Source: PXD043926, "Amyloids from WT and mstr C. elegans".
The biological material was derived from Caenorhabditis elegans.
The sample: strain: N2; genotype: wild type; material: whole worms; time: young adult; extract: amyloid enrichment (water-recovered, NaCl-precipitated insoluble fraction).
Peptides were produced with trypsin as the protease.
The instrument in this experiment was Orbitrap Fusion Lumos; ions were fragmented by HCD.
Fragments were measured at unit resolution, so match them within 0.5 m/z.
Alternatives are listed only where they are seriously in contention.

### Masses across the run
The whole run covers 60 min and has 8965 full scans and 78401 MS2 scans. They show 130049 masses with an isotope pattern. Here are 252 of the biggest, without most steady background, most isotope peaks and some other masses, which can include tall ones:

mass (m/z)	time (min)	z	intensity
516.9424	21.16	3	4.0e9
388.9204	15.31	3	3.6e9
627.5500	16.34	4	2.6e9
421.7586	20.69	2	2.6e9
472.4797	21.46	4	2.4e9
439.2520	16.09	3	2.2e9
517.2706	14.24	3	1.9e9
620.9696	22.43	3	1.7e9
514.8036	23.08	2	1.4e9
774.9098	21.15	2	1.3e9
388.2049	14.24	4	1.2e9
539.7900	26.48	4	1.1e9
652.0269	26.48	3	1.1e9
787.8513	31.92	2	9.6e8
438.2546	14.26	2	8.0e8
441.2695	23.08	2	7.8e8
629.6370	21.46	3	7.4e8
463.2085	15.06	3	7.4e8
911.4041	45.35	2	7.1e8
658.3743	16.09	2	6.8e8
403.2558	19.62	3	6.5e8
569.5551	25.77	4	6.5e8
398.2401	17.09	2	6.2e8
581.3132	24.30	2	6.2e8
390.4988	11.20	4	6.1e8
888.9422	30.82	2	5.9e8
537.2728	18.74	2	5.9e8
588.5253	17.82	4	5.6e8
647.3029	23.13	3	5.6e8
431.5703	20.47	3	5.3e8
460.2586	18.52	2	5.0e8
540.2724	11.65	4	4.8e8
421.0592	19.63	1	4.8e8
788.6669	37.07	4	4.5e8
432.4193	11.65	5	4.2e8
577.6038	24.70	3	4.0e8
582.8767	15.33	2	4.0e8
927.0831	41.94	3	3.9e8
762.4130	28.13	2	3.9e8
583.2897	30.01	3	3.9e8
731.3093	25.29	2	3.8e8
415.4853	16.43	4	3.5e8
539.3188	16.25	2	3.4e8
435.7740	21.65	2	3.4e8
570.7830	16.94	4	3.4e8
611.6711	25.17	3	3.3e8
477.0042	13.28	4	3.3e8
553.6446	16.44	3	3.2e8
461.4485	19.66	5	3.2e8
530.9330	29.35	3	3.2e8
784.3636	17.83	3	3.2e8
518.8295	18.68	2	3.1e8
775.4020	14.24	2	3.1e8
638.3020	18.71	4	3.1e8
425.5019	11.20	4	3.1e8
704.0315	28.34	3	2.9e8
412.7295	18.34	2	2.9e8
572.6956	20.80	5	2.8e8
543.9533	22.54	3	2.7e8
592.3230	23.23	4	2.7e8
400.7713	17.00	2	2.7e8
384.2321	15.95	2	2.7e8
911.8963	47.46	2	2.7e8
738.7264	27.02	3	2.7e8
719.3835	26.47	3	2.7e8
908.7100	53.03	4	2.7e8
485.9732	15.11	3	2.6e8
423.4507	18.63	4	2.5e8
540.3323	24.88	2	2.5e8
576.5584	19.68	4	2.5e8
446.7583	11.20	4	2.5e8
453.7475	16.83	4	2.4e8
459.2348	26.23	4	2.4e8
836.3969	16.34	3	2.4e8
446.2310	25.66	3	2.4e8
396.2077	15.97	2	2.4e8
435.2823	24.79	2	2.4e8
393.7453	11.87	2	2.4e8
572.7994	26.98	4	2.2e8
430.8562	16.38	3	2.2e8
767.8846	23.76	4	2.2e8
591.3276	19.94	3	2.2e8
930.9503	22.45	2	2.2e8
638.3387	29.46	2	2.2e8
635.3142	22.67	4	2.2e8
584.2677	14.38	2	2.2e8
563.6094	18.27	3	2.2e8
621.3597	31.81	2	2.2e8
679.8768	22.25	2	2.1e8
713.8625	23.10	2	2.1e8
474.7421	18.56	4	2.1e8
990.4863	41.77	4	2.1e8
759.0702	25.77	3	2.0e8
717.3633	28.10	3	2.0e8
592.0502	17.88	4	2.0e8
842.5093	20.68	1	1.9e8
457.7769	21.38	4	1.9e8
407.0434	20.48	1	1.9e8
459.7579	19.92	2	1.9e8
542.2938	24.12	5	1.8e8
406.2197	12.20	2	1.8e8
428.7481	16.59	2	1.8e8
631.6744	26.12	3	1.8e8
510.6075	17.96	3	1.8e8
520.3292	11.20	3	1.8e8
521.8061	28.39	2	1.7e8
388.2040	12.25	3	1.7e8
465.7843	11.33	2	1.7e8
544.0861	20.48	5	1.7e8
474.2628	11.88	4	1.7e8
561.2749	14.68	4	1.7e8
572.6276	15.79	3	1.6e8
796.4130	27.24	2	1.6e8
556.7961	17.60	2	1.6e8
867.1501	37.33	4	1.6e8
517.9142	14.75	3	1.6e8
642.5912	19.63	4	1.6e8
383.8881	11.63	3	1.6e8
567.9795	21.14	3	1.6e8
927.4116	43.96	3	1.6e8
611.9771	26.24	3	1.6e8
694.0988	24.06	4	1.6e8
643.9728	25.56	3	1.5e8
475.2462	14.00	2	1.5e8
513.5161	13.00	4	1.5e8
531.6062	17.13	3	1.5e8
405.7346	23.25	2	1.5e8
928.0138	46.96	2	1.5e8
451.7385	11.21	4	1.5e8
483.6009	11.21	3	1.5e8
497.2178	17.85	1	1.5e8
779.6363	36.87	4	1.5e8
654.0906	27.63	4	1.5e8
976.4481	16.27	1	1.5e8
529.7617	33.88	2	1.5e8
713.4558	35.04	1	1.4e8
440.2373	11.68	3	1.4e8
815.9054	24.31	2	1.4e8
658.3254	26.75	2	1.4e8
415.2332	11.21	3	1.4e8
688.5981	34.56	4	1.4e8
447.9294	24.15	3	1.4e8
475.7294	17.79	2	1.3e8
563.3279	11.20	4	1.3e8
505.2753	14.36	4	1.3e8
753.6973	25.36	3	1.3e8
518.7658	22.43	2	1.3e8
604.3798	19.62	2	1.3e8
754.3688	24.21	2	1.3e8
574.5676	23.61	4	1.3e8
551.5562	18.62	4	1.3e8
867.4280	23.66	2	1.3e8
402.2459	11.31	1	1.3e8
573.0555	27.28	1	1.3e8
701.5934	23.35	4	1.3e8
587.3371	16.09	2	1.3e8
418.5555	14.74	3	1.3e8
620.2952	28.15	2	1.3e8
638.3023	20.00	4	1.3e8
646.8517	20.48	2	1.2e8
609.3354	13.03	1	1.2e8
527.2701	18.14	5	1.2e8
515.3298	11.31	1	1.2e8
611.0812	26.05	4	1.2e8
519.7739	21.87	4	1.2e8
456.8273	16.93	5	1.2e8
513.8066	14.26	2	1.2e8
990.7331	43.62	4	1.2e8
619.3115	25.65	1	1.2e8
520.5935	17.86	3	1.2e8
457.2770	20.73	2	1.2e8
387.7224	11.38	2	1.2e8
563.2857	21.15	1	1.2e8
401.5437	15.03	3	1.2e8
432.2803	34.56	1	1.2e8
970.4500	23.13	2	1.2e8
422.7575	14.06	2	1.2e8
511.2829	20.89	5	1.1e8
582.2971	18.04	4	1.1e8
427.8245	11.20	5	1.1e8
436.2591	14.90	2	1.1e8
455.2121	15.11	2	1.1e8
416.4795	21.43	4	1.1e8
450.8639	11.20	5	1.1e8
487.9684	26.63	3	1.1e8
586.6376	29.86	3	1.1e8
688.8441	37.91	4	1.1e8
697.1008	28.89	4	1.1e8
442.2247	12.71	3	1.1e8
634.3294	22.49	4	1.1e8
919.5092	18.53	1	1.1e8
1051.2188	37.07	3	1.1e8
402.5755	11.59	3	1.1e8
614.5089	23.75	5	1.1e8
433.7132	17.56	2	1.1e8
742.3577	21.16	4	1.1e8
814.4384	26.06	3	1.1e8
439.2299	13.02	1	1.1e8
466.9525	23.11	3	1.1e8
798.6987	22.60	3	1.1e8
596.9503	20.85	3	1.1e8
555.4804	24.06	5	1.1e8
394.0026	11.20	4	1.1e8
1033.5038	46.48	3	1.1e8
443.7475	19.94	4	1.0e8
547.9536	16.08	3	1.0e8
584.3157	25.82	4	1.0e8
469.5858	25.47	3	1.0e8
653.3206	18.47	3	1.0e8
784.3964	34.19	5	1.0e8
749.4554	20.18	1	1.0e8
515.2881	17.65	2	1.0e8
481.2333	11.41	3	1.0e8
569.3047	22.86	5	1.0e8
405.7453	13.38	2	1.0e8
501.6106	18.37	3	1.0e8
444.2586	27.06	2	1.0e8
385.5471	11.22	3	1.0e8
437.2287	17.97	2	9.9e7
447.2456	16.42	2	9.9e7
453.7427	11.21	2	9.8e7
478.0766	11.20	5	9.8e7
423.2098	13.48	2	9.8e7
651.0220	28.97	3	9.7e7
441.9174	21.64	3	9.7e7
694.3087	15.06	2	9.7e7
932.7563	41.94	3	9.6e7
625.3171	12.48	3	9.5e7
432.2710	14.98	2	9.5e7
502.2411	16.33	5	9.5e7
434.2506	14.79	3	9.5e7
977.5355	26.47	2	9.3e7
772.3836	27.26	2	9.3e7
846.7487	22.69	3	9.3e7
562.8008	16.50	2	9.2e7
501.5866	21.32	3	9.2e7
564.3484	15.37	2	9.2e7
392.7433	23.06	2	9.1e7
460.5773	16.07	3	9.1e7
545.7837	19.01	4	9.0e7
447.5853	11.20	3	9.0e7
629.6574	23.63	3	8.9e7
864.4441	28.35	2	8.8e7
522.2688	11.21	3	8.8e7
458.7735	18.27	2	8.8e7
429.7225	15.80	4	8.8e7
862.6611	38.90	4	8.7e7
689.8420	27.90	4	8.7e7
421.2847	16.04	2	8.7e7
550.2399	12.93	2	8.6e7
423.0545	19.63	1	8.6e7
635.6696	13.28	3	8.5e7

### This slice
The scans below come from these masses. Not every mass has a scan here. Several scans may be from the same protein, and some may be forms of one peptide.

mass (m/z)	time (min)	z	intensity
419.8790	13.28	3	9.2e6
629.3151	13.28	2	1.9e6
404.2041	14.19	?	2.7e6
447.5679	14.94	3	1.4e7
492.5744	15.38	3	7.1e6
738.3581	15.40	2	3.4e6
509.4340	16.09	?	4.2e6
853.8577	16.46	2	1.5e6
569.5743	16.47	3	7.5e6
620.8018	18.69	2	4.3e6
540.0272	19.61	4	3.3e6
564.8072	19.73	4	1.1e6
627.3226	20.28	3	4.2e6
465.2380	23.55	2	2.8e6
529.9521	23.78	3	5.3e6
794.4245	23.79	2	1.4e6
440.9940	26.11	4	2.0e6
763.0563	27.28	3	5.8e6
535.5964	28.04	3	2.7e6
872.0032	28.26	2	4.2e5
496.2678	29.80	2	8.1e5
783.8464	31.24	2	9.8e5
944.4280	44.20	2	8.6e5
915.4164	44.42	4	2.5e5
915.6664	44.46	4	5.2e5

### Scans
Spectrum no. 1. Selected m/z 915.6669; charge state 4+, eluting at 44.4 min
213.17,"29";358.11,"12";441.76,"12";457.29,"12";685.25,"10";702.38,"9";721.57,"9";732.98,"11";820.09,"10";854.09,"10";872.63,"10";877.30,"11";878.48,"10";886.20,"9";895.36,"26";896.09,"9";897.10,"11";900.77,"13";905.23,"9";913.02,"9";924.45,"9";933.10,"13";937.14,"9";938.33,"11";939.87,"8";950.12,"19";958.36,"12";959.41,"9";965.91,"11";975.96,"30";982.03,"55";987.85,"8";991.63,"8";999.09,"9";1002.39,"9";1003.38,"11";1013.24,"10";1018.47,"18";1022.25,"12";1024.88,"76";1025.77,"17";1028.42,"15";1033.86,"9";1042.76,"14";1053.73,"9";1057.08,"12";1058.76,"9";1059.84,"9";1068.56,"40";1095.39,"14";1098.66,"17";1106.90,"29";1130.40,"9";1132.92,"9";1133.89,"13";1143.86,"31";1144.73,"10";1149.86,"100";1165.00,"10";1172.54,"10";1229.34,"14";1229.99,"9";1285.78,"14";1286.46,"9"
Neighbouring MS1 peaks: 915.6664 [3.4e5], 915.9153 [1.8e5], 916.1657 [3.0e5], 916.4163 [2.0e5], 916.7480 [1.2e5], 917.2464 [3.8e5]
Peak labels: 213.17 b2 | 441.76 y7++ | 457.29 b4 | 895.36 y16++ | 1024.88 y18++ | 1068.56 y27+++ | 1098.66 y19++ | 1149.86 y29+++ | 1172.54 y20++ | 1229.34 y21++ | 1285.78 y22++
Peptide: VIEDMEENELNFFMKYGELGGESDVRDAYMK isolated at M+1
Assignment confidence: 90%
Source protein: NADH dehydrogenase [ubiquinone] 1 beta subcomplex subunit 10 (ndub-10, Q93831)

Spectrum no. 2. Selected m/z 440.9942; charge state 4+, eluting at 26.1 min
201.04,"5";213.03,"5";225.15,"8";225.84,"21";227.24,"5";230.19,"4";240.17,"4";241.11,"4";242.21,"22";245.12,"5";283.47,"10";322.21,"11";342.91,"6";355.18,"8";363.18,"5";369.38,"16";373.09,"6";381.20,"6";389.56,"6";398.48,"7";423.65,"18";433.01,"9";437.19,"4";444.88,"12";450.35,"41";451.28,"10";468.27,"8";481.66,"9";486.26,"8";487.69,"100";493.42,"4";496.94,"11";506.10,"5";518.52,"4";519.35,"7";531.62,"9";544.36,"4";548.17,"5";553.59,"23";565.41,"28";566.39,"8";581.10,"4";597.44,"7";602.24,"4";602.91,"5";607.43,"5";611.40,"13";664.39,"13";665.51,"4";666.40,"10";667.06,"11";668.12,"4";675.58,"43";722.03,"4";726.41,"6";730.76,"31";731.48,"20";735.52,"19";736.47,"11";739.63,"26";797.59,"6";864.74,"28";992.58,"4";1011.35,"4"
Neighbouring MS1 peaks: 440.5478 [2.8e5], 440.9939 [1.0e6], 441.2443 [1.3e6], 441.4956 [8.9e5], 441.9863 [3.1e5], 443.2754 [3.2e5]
Peak labels: 225.84 y3++ | 369.38 y9+++ | 433.01 y7++ | 450.35 y3 | 451.28 y3 iso1 | 496.94 y8++ | 553.59 y9++ | 565.41 y4 | 566.39 y4 iso1 | 664.39 y5 | 665.51 y5 iso1 | 666.40 y11-H2O++ | 675.58 y11++ | 735.52 y6 | 736.47 y6 iso1 | 739.63 y12++ | 992.58 y8
Peptide: GLIQEDLKEAVDFRK
Assignment confidence: 98%
Source protein: ATP synthase F(0) complex subunit B1, mitochondrial (asb-1, Q20053)

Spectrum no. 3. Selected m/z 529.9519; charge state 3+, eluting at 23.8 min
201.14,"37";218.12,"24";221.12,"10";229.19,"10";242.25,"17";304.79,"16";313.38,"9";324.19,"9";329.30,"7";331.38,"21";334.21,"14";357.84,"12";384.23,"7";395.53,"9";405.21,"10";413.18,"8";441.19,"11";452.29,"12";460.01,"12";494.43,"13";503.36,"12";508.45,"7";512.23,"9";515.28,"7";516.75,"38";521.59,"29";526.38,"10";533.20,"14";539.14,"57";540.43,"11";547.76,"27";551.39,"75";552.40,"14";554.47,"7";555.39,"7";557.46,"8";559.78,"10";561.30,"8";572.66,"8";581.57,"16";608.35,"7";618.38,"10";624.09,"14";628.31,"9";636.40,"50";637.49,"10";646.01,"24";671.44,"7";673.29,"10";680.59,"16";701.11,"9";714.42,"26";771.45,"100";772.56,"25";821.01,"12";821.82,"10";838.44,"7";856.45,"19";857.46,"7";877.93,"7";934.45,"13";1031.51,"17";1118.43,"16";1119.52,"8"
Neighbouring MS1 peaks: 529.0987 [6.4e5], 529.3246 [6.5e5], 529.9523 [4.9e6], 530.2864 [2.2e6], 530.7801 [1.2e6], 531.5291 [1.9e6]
Peak labels: 201.14 a2 | 218.12 y2 | 229.19 b2 | 324.19 b3-H2O | 331.38 y3 | 357.84 y6++ | 452.29 b4-H2O | 494.43 y4 | 516.75 y9++ | 547.76 b10++ | 551.39 y5 | 552.40 y5 iso1 | 557.46 b5 | 559.78 y10++ | 624.09 y11++ | 636.40 b6-H2O | 637.49 b6-H2O iso1 | 671.44 y12-H2O++ | 680.59 y12++ | 714.42 y6 | 771.45 y7 | 772.56 y7 iso1 | 856.45 b8-H2O | 934.45 y8 | 1031.51 y9 | 1118.43 y10 | 1119.52 y10 iso1
Peptide: EVLKSPYGYGYIAK
Assignment confidence: 99%
Source protein: NADH dehydrogenase [ubiquinone] 1 alpha subcomplex subunit 10, mitochondrial (nuo-4, Q21233)

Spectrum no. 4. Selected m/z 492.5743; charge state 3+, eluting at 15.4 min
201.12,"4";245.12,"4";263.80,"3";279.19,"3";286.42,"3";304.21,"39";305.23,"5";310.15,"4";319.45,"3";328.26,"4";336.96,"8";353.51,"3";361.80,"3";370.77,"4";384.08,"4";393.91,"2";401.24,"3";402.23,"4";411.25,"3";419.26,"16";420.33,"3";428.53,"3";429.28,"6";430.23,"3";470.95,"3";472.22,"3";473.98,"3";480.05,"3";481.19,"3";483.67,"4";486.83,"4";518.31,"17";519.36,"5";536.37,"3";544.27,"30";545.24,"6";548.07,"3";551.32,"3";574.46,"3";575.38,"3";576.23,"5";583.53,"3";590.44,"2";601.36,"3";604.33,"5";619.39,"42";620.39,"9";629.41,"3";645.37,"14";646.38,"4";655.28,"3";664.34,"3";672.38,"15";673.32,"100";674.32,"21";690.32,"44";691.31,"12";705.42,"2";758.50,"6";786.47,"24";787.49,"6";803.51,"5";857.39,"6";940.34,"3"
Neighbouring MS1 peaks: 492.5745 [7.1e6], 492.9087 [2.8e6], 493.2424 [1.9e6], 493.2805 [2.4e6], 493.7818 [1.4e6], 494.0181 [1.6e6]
Peak labels: 304.21 y2 | 328.26 b3 | 411.25 b4-H2O | 419.26 y3 | 420.33 y3 iso1 | 518.31 y4 | 519.36 y4 iso1 | 544.27 b5 | 545.24 b5 iso1 | 601.36 y5-H2O | 619.39 y5 | 620.39 y5 iso1 | 645.37 a6 | 655.28 b6-H2O | 672.38 y6-H2O | 673.32 b6 | 674.32 b6 iso1 | 690.32 y6 | 691.31 y6 iso1 | 786.47 b7 | 787.49 b7 iso1 | 803.51 y7 | 857.39 b8
Peptide: RGNTDEIATVDER
Assignment confidence: 99%
Source protein: NADH dehydrogenase [ubiquinone] 1 alpha subcomplex subunit 10, mitochondrial (nuo-4, Q21233)

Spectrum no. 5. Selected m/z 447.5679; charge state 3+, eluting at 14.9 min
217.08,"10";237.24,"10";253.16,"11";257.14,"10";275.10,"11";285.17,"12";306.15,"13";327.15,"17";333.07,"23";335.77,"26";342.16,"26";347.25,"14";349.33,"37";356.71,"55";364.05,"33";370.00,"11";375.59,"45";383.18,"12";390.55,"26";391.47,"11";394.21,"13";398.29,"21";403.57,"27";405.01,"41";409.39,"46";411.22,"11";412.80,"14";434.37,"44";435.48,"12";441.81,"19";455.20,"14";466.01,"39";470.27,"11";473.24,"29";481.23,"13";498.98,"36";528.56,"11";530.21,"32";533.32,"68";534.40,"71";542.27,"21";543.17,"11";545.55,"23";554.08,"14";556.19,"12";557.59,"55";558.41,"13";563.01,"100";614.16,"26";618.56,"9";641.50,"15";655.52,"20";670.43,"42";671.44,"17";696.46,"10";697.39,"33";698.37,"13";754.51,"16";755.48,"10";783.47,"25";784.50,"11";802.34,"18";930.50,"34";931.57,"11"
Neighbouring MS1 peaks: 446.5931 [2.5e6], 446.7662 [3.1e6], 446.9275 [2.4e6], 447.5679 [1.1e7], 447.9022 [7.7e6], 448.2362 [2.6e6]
Peak labels: 217.08 b2 | 285.17 y2-H2O | 335.77 y5++ | 356.71 y8+++ | 375.59 y9+++ | 405.01 b7++ | 409.39 y10+++ | 411.22 b4 | 434.37 y3 | 435.48 y3 iso1 | 441.81 prec-H2O+++ | 466.01 y7++ | 533.32 y4 | 534.40 y8++ | 563.01 y9++ | 670.43 y5 | 671.44 y5 iso1 | 783.47 y6 | 784.50 y6 iso1 | 930.50 y7 | 931.57 y7 iso1
Peptide: DTGHFLHVMRK
Assignment confidence: 99%
Source protein: NADH dehydrogenase [ubiquinone] 1 alpha subcomplex subunit 10, mitochondrial (nuo-4, Q21233)

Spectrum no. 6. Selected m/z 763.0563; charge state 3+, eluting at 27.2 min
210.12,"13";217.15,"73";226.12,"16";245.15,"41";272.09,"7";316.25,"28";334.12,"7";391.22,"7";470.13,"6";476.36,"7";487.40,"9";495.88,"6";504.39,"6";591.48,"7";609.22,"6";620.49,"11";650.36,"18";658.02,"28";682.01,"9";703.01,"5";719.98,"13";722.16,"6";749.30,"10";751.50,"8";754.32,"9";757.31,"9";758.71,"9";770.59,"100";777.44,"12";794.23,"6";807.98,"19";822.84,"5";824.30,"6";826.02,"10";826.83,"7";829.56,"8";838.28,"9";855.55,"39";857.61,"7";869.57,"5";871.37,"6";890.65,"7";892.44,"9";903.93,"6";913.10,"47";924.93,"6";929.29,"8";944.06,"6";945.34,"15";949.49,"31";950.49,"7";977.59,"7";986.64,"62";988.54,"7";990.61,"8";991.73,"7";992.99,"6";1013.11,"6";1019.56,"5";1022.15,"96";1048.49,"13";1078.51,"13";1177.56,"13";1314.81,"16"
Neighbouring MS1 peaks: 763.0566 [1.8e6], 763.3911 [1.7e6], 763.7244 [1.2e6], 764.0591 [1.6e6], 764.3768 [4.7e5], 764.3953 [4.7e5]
Peak labels: 217.15 a2 | 245.15 b2 | 272.09 y2 | 316.25 b3 | 487.40 b9++ or y4 | 620.49 b11++ | 650.36 y5 | 658.02 y11++ | 682.01 y18+++ | 722.16 y12++ | 757.31 prec-H2O+++ | 770.59 y13++ | 855.55 y15++ | 892.44 y7 | 903.93 y16-H2O++ | 913.10 y16++ | 949.49 y8 | 950.49 y8 iso1 | 977.59 y17-H2O++ | 986.64 y17++ | 1013.11 y18-H2O++ | 1022.15 y18++ | 1048.49 y9 | 1078.51 y19++ | 1177.56 y10
Peptide: MLAFDGIPKHEVGELYTNPR
Assignment confidence: 99%
Source protein: NADH dehydrogenase [ubiquinone] 1 alpha subcomplex subunit 10, mitochondrial (nuo-4, Q21233)

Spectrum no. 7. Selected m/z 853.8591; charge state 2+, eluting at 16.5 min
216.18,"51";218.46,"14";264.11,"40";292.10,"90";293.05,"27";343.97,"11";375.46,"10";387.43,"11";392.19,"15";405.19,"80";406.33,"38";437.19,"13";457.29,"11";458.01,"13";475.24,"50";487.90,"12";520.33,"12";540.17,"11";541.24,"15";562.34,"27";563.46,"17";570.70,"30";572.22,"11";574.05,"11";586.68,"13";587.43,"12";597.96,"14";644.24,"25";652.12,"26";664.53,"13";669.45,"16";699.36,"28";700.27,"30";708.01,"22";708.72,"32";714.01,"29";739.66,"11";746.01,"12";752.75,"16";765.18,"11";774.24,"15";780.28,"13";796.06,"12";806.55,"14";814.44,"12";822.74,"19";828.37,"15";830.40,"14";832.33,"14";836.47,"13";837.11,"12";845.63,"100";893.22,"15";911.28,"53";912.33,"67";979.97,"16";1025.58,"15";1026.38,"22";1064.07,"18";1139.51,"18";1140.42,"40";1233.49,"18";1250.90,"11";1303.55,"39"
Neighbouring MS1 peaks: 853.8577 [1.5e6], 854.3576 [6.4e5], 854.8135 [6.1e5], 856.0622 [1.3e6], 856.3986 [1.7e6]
Peak labels: 264.11 a2 | 292.10 b2 | 405.19 b3 | 457.29 y4-H2O | 475.24 y4 | 540.17 a4 | 562.34 y5 | 570.70 y10++ | 699.36 y6 | 708.72 y12++ | 814.44 y7 | 911.28 y8 | 1025.58 y9 | 1139.51 y10
Peptide: C(cam)MLYNNPDHSPC(cam)AK
Assignment confidence: 99%
Source protein: NADH dehydrogenase [ubiquinone] 1 beta subcomplex subunit 10 (ndub-10, Q93831)

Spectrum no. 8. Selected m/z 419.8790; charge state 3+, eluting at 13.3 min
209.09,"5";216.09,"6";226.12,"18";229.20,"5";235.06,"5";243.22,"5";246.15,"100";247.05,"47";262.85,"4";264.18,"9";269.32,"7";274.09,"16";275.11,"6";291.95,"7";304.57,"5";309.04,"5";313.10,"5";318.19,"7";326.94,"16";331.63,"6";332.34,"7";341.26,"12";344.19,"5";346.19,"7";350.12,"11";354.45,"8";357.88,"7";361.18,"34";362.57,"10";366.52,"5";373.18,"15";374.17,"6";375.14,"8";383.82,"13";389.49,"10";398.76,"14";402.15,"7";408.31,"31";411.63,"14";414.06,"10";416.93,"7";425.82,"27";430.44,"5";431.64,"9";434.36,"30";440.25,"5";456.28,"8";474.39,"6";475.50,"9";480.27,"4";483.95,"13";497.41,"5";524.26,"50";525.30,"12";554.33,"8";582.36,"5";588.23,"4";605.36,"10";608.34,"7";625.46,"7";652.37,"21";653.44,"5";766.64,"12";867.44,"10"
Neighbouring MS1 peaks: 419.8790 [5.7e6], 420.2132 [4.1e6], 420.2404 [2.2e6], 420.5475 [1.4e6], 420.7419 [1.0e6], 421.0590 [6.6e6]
Peak labels: 246.15 y2 | 264.18 a2 | 274.09 b2-H2O | 326.94 y5++ | 344.19 y3-NH3 | 361.18 y3 | 373.18 b3-H2O | 383.82 y6++ | 414.06 prec-H2O+++ | 434.36 y7++ | 483.95 y8++ | 524.26 y4 | 525.30 y4 iso1 | 652.37 y5 | 653.44 y5 iso1 | 867.44 y7
Peptide: QYVTNKYDAR
Assignment confidence: 99%
Source protein: NADH dehydrogenase [ubiquinone] 1 alpha subcomplex subunit 10, mitochondrial (nuo-4, Q21233)

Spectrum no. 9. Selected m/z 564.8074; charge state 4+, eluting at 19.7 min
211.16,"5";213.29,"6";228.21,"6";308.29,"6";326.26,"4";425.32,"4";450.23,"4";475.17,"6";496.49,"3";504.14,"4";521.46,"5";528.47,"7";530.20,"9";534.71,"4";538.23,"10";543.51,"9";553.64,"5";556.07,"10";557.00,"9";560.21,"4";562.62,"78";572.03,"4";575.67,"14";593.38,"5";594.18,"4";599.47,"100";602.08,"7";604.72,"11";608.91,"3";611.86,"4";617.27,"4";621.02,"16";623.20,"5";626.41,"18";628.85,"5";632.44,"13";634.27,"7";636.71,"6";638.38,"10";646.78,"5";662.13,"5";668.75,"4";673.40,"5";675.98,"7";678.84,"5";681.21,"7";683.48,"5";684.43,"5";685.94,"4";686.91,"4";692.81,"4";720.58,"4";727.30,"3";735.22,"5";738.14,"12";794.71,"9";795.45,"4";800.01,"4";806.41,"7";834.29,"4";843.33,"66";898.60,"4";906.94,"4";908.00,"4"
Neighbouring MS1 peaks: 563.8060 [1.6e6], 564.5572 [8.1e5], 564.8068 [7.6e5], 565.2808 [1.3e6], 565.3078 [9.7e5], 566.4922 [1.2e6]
Peak labels: 475.17 y3 | 530.20 y12+++ | 562.62 y13+++ | 626.41 b11++ | 638.38 y4 | 735.22 y5 | 738.14 y11++ | 794.71 y12++ | 843.33 y13++
Peptide: ETIVQPLNNKNRLPYYHR isolated at M+1
Assignment confidence: 99%
Source protein: NADH dehydrogenase [ubiquinone] 1 beta subcomplex subunit 10 (ndub-10, Q93831)

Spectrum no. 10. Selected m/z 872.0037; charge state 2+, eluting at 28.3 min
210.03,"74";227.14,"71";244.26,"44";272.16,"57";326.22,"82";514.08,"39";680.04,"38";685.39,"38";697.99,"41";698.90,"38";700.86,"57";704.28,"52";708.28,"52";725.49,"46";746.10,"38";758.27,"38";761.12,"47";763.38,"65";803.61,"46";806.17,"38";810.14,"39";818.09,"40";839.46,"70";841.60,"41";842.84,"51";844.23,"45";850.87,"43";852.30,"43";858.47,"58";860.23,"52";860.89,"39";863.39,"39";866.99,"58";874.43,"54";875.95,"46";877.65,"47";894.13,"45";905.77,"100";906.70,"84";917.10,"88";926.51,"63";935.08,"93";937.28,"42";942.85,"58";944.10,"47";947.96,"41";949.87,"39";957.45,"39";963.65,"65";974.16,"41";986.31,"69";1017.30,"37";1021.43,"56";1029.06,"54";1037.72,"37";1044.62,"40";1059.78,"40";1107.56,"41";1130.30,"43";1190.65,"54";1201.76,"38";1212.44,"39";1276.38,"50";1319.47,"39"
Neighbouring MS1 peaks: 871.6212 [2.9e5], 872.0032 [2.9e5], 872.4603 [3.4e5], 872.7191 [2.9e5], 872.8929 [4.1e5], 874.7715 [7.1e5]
Peak labels: 227.14 b2 | 326.22 b3 | 704.28 y6 | 725.49 b7 | 863.39 prec-H2O++
Peptide: LIVVEGNIGSGKTTLAK(carb)
Assignment confidence: 40%
Source protein: NADH dehydrogenase [ubiquinone] 1 alpha subcomplex subunit 10, mitochondrial (nuo-4, Q21233), if the peptide is right

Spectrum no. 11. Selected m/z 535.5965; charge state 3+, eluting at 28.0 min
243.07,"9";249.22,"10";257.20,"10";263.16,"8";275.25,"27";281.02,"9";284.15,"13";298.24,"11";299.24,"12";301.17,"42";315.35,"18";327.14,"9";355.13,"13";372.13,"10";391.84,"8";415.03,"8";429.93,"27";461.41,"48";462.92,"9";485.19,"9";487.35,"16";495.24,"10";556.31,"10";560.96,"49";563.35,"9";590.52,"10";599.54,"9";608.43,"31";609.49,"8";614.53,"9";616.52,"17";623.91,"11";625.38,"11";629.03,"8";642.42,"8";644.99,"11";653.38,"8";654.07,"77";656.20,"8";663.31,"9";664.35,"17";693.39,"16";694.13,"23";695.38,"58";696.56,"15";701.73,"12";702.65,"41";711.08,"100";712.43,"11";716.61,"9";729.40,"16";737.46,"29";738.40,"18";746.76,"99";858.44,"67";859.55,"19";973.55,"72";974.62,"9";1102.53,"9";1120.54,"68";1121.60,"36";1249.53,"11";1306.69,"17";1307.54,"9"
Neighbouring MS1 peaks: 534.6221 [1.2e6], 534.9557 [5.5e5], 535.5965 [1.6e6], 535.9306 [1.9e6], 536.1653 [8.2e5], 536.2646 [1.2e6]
Peak labels: 257.20 y2-H2O | 275.25 y2 | 299.24 b3 | 429.93 y6++ | 461.41 y3 | 485.19 b5 | 487.35 y7++ | 560.96 y8++ | 608.43 y4 | 609.49 y4 iso1 | 616.52 y9-H2O++ | 625.38 y9++ | 644.99 y10-H2O++ | 654.07 y10++ | 695.38 y5 | 696.56 y5 iso1 | 711.08 y11++ | 729.40 b7-H2O | 746.76 y12++ | 858.44 y6 | 859.55 y6 iso1 | 973.55 y7 | 974.62 y7 iso1 | 1120.54 y8 | 1121.60 y8 iso1 | 1249.53 y9 | 1306.69 y10 | 1307.54 y10 iso1
Peptide: LANGEFDYSFWKK
Assignment confidence: 99%
Source protein: NADH dehydrogenase [ubiquinone] 1 beta subcomplex subunit 10 (ndub-10, Q93831)

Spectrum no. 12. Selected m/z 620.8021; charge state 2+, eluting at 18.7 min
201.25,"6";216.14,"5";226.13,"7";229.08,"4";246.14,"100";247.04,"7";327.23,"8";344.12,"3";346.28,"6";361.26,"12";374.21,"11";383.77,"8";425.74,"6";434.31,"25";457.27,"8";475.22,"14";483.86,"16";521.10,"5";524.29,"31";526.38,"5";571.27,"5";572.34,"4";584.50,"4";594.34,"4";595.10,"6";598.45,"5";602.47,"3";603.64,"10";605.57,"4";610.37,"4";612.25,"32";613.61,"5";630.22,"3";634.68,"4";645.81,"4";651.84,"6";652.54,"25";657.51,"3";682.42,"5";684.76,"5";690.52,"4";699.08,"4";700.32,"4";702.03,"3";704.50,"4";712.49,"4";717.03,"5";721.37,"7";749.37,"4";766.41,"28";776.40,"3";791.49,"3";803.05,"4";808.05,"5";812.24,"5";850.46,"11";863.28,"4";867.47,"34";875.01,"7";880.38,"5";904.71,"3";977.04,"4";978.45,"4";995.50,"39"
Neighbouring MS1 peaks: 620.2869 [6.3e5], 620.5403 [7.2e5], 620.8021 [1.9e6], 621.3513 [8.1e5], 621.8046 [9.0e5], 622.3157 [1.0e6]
Against scan 8, the neutral mass is about 17.03 Da lighter. Shared peaks include that scan's y2, y3, y4, y5, y6++, y7, y7++ and y8++.
Peak labels: 246.14 y2 | 346.28 a3 | 361.26 y3 | 374.21 b3 | 383.77 y6++ | 434.31 y7++ | 457.27 b4-H2O | 475.22 b4 | 483.86 y8++ | 524.29 y4 | 571.27 b5-H2O | 612.25 prec-H2O++ | 652.54 y5 | 749.37 y6-NH3 | 766.41 y6 | 850.46 y7-NH3 | 867.47 y7 | 880.38 b7 | 978.45 b8-NH3 | 995.50 b8
Peptide: (pyro)-QYVTNKYDAR
Assignment confidence: 99%
Source protein: NADH dehydrogenase [ubiquinone] 1 alpha subcomplex subunit 10, mitochondrial (nuo-4, Q21233)

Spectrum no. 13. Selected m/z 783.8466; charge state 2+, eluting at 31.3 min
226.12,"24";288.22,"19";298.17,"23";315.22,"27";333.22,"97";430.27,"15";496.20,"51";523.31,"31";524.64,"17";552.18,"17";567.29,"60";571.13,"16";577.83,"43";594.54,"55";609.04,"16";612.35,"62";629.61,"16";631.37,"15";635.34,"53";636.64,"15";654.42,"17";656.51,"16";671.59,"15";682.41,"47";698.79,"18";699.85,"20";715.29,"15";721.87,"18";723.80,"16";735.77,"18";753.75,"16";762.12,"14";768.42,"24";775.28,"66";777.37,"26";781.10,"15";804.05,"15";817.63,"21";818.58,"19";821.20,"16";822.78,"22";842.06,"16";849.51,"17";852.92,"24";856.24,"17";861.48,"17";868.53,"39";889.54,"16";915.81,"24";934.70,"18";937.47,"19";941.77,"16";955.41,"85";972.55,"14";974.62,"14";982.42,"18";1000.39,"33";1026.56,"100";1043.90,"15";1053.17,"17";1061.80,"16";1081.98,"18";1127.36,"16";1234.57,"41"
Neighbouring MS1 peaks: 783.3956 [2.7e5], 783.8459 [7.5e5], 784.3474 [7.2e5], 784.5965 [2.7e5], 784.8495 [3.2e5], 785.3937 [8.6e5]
Peak labels: 298.17 b3 | 315.22 y2-H2O | 333.22 y2 | 496.20 y3 | 523.31 b5-H2O | 567.29 y4 | 577.83 y9++ | 612.35 b6 | 635.34 y10++ | 682.41 y5 | 775.28 prec-H2O++ | 868.53 y6 | 937.47 y7-H2O | 955.41 y7 | 982.42 b9-H2O | 1000.39 b9 | 1026.56 y8 | 1234.57 b11
Peptide: (pyro)-QADDKASWDAYWK
Assignment confidence: 99%
Source protein: NADH dehydrogenase [ubiquinone] 1 beta subcomplex subunit 10 (ndub-10, Q93831)

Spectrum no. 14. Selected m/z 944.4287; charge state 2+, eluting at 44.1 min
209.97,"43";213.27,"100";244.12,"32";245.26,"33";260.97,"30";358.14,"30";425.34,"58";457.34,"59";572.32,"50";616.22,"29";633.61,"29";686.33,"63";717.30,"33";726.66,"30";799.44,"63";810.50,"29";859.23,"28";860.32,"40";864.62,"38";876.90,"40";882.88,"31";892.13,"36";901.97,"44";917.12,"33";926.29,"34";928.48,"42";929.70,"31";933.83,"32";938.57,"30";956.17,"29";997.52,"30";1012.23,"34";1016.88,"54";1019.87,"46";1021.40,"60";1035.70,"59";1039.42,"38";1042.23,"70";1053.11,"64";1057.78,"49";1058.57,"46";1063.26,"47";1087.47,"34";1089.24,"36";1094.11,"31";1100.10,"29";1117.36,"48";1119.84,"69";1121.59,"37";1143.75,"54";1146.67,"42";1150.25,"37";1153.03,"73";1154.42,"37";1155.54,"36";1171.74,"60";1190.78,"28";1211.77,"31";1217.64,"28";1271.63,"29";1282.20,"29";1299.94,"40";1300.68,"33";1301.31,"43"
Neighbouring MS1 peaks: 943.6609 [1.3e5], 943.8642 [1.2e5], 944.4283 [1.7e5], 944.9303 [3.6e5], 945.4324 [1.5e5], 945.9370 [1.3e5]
Peak labels: 213.27 b2 | 425.34 y3 | 457.34 b4 | 572.32 y4 | 686.33 y5 | 717.30 b6 | 799.44 y6 | 928.48 y7 | 1171.74 y9 | 1300.68 y10
Peptide: VIEDMEENELNFFMK
Assignment confidence: 99%
Source protein: NADH dehydrogenase [ubiquinone] 1 beta subcomplex subunit 10 (ndub-10, Q93831)

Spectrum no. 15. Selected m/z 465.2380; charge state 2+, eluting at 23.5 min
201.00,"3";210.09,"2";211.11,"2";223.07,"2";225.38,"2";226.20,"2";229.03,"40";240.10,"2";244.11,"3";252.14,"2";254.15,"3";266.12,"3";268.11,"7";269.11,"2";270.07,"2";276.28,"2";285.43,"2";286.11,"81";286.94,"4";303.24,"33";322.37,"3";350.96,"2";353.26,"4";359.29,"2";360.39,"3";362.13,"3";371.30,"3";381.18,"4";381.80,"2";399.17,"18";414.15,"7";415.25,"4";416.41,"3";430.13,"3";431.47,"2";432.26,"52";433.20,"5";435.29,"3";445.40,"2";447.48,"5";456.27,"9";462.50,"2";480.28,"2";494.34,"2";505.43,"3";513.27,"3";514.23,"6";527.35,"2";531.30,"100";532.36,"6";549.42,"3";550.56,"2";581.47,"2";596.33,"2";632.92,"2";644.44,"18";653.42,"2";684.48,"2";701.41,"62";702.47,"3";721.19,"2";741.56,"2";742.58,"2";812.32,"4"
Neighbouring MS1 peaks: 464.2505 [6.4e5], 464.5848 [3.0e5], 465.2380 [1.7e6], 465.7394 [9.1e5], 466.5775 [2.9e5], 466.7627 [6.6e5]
Peak labels: 201.00 a2 | 211.11 b2-H2O | 229.03 b2 | 268.11 b3-H2O | 286.11 b3 | 303.24 y2 | 381.18 b4-H2O | 399.17 b4 | 432.26 y3 | 433.20 y3 iso1 | 456.27 prec-H2O++ | 480.28 b5-H2O | 513.27 y4-H2O | 514.23 y4-NH3 | 531.30 y4 | 532.36 y4 iso1 | 644.44 y5 | 701.41 y6 | 702.47 y6 iso1
Peptide: (ac)-GEGLVEQR
Assignment confidence: 99%
Source protein: NADH dehydrogenase [ubiquinone] 1 beta subcomplex subunit 10 (ndub-10, Q93831)

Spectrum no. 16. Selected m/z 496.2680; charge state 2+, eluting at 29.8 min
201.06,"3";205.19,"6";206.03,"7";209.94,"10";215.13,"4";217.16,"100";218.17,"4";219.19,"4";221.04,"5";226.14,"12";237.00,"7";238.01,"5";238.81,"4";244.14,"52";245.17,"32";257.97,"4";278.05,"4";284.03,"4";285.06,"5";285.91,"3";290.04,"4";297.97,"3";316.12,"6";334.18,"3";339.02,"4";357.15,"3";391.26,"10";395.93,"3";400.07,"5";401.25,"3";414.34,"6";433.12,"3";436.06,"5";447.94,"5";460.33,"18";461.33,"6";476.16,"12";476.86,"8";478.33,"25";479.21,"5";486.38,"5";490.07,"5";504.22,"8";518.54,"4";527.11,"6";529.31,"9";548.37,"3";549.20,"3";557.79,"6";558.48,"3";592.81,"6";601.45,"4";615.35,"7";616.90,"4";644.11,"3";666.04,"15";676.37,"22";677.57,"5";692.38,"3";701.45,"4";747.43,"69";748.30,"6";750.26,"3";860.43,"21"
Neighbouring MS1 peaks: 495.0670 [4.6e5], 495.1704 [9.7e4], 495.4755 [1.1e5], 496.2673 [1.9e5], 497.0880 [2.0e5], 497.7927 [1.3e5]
Peak labels: 217.16 a2 | 226.14 y2-H2O | 244.14 y2 | 316.12 b3 | 414.34 y4 | 529.31 y5 | 676.37 y6 | 677.57 y6 iso1 | 747.43 y7 | 860.43 y8
Peptide: MLAFDGIPK
Assignment confidence: 99%
Source protein: NADH dehydrogenase [ubiquinone] 1 alpha subcomplex subunit 10, mitochondrial (nuo-4, Q21233)

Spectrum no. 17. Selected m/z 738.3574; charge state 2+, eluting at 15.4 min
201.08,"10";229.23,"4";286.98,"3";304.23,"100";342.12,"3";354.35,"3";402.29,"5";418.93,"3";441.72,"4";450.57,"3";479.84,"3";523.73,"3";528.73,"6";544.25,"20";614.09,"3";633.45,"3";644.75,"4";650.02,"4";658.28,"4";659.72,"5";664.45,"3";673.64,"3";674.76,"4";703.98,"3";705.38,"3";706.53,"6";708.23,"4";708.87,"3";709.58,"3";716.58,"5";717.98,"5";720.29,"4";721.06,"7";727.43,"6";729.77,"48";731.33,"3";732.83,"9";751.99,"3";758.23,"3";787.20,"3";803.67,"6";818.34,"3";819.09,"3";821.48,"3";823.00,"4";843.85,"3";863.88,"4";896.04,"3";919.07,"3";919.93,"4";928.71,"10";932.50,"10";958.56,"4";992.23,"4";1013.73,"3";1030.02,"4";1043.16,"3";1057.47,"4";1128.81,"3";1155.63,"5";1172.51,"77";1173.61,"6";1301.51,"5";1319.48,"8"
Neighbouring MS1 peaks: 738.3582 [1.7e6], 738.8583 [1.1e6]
Peak labels: 304.23 y2 | 544.25 b5 | 729.77 prec-H2O++ | 932.50 y8 | 958.56 b9 | 1057.47 b10 | 1155.63 b11-NH3 | 1172.51 b11 | 1173.61 b11 iso1 | 1319.48 y12
Peptide: RGNTDEIATVDER
Assignment confidence: 98%
Source protein: NADH dehydrogenase [ubiquinone] 1 alpha subcomplex subunit 10, mitochondrial (nuo-4, Q21233)

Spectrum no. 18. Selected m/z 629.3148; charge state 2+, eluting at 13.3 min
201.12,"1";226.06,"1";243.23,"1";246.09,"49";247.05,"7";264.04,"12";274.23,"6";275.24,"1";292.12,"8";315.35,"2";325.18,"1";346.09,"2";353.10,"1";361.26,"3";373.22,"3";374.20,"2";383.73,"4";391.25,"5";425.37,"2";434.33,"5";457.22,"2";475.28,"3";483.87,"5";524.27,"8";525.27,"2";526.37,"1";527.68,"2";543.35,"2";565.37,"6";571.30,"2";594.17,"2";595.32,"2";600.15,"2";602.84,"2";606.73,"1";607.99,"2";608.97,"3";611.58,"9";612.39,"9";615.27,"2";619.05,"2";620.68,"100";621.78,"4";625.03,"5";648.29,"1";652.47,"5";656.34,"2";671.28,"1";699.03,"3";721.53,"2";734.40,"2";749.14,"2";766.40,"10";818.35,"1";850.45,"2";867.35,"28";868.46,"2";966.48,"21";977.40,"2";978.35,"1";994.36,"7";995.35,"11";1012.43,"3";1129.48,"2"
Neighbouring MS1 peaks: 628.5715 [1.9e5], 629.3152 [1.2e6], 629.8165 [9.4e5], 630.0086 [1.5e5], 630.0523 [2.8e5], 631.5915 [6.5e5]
The same neutral mass as scan 8, in a different charge state and at about the same time. Shared peaks include scan 8's y2, y3, y4, y5, y6++, y7, y7++ and y8++.
Peak labels: 246.09 y2 | 264.04 a2 | 274.23 b2-H2O | 292.12 b2 | 361.26 y3 | 373.22 b3-H2O | 383.73 y6++ | 391.25 b3 | 434.33 y7++ | 475.28 b4-NH3 | 483.87 y8++ | 524.27 y4 | 525.27 y4 iso1 | 565.37 y9++ | 620.68 prec-H2O++ | 652.47 y5 | 766.40 y6 | 850.45 y7-NH3 | 867.35 y7 | 868.46 y7 iso1 | 966.48 y8 | 994.36 b8-H2O | 995.35 b8-NH3 | 1012.43 b8
Peptide: QYVTNKYDAR
Assignment confidence: 99%
Source protein: NADH dehydrogenase [ubiquinone] 1 alpha subcomplex subunit 10, mitochondrial (nuo-4, Q21233)

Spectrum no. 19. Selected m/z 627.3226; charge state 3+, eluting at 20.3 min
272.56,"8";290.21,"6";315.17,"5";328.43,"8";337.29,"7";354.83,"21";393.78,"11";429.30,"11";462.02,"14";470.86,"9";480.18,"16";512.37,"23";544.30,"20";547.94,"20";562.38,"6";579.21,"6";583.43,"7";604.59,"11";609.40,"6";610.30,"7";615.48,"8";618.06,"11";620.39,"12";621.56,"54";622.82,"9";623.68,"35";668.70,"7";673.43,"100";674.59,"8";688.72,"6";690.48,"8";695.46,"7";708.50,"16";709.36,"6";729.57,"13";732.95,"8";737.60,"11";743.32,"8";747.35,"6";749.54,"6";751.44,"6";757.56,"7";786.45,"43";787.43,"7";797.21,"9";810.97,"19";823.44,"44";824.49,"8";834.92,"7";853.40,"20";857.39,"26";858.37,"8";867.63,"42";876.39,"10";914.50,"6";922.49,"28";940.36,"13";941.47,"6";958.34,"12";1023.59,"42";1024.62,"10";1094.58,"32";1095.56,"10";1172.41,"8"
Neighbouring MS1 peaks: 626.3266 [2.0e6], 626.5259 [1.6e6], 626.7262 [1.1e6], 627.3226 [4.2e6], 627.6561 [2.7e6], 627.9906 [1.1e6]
Relative to scan 4, the neutral mass is about 404.24 Da heavier. The peaks in common include that scan's b5, b6, b7 and b8. Moved by the same mass: that scan's y2 to 708.50 (y5 here), y3 to 823.44 (y6 here), y4 to 922.49 (y7 here), y5 to 1023.59 (y8 here), y6 to 1094.58 (y9 here).
Peak labels: 272.56 b5++ | 290.21 y4++ | 337.29 b6++ | 354.83 y5++ | 393.78 b7++ | 429.30 b4 or b8++ | 462.02 y7++ | 470.86 b9-H2O++ | 480.18 b9++ | 512.37 y8++ | 544.30 b5 | 547.94 y9++ | 562.38 y4-NH3 | 604.59 y10++ | 621.56 prec-H2O+++ | 673.43 b6 | 674.59 b6 iso1 | 690.48 y5-H2O | 708.50 y5 | 709.36 y5 iso1 | 729.57 b13++ | 786.45 b7 | 787.43 b7 iso1 | 810.97 b14++ | 823.44 y6 | 824.49 y6 iso1 | 853.40 y15-H2O++ | 857.39 b8 | 858.37 b8 iso1 | 867.63 b15++ | 922.49 y7 | 958.34 b9 | 1023.59 y8 | 1024.62 y8 iso1 | 1094.58 y9 | 1095.56 y9 iso1
Peptide: RGNTDEIATVDERYLK
Assignment confidence: 99%
Source protein: NADH dehydrogenase [ubiquinone] 1 alpha subcomplex subunit 10, mitochondrial (nuo-4, Q21233)

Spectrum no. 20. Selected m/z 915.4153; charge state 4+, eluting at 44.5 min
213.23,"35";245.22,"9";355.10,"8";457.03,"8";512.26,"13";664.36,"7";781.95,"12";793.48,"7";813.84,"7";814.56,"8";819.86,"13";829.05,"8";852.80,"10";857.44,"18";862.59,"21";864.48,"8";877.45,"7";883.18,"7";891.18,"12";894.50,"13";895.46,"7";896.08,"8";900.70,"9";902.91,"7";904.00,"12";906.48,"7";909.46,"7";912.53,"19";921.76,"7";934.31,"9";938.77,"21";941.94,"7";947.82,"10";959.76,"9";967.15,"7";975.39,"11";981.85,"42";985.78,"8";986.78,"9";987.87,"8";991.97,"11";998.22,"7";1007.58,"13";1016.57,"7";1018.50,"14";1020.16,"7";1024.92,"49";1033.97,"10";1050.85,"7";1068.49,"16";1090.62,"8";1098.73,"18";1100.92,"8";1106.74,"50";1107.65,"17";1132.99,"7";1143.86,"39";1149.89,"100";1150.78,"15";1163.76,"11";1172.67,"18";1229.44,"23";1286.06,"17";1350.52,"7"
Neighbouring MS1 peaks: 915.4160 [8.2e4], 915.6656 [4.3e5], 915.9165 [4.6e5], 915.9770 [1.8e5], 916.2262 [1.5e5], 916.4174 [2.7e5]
Peak labels: 213.23 b2 | 512.26 y4 | 664.36 y12++ | 781.95 y20+++ | 819.86 y21+++ | 857.44 y22+++ | 864.48 y7-H2O | 900.70 y23+++ | 938.77 y24+++ | 959.76 y17++ | 981.85 y25+++ | 1024.92 y18++ | 1068.49 y27+++ | 1098.73 y19++ | 1106.74 y28+++ | 1149.89 y29+++ | 1229.44 y21++ | 1286.06 y22++ | 1350.52 y23++
Peptide: VIEDMEENELNFFMKYGELGGESDVRDAYMK
Assignment confidence: 98%
Source protein: NADH dehydrogenase [ubiquinone] 1 beta subcomplex subunit 10 (ndub-10, Q93831)

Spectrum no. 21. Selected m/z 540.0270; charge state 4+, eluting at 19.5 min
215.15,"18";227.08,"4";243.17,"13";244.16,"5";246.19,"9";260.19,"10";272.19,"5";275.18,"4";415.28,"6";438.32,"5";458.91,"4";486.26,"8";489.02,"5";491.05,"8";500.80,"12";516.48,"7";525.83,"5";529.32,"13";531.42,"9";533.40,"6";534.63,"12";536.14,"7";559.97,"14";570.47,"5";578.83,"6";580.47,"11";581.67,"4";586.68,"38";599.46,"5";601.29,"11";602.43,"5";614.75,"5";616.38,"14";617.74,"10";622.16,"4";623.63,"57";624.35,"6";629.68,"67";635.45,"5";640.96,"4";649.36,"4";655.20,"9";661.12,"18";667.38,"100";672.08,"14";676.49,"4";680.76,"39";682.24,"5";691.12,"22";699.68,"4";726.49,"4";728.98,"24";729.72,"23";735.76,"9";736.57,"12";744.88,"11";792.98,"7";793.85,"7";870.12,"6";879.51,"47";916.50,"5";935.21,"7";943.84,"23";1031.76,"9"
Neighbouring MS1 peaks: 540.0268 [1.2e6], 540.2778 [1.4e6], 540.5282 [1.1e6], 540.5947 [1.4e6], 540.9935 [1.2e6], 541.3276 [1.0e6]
Peak labels: 272.19 b3 | 275.18 y2 | 438.32 y3 | 458.91 y6++ | 529.32 y12+++ | 580.47 y8++ or y14-H2O+++ | 586.68 y14+++ | 601.29 y4 | 602.43 y4 iso1 | 623.63 y9++ | 629.68 y15+++ | 667.38 y16+++ | 680.76 y10++ | 728.98 y11++ | 792.98 y12++ | 916.50 y6 | 943.84 y15++
Peptide: SALEGDKPLSKDWEYYKK
Assignment confidence: 99%
Source protein: NADH dehydrogenase [ubiquinone] 1 beta subcomplex subunit 10 (ndub-10, Q93831)

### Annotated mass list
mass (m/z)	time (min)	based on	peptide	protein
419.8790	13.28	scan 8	QYVTNKYDAR	nuo-4
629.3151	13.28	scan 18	QYVTNKYDAR	nuo-4
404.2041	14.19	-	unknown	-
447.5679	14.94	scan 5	DTGHFLHVMRK	nuo-4
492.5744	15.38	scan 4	RGNTDEIATVDER	nuo-4
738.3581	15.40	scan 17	RGNTDEIATVDER	nuo-4
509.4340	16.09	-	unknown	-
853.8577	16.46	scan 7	C(cam)MLYNNPDHSPC(cam)AK	ndub-10
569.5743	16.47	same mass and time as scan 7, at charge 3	C(cam)MLYNNPDHSPC(cam)AK	ndub-10
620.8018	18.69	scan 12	(pyro)-QYVTNKYDAR	nuo-4
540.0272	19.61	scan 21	SALEGDKPLSKDWEYYKK	ndub-10
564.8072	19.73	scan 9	ETIVQPLNNKNRLPYYHR isolated at M+1	ndub-10
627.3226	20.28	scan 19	RGNTDEIATVDERYLK	nuo-4
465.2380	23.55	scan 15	(ac)-GEGLVEQR	ndub-10
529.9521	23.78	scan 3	EVLKSPYGYGYIAK	nuo-4
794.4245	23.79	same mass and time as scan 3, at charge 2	EVLKSPYGYGYIAK	nuo-4
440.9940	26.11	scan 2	GLIQEDLKEAVDFRK	asb-1
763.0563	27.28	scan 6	MLAFDGIPKHEVGELYTNPR	nuo-4
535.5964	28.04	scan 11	LANGEFDYSFWKK	ndub-10
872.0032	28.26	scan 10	LIVVEGNIGSGKTTLAK(carb) (only a guess)	nuo-4, if the peptide is right
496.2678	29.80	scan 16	MLAFDGIPK	nuo-4
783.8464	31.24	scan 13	(pyro)-QADDKASWDAYWK	ndub-10
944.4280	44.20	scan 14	VIEDMEENELNFFMK	ndub-10
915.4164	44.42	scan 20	VIEDMEENELNFFMKYGELGGESDVRDAYMK	ndub-10
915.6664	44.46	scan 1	VIEDMEENELNFFMKYGELGGESDVRDAYMK isolated at M+1	ndub-10

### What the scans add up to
- Scans 1, 7, 9, 11, 13, 14, 15, 20 and 21: 8 peptides of NADH dehydrogenase [ubiquinone] 1 beta subcomplex subunit 10 (ndub-10, Q93831). These scans cover residues 2-22, 53-70, 117-161, 190-202 and 223-240 of its 260 residues.
- Scans 3, 4, 5, 6, 8, 12, 16, 17, 18 and 19: 7 peptides of NADH dehydrogenase [ubiquinone] 1 alpha subcomplex subunit 10, mitochondrial (nuo-4, Q21233). These scans cover residues 240-255 and 325-379 of its 436 residues. Scan 10 may belong here too.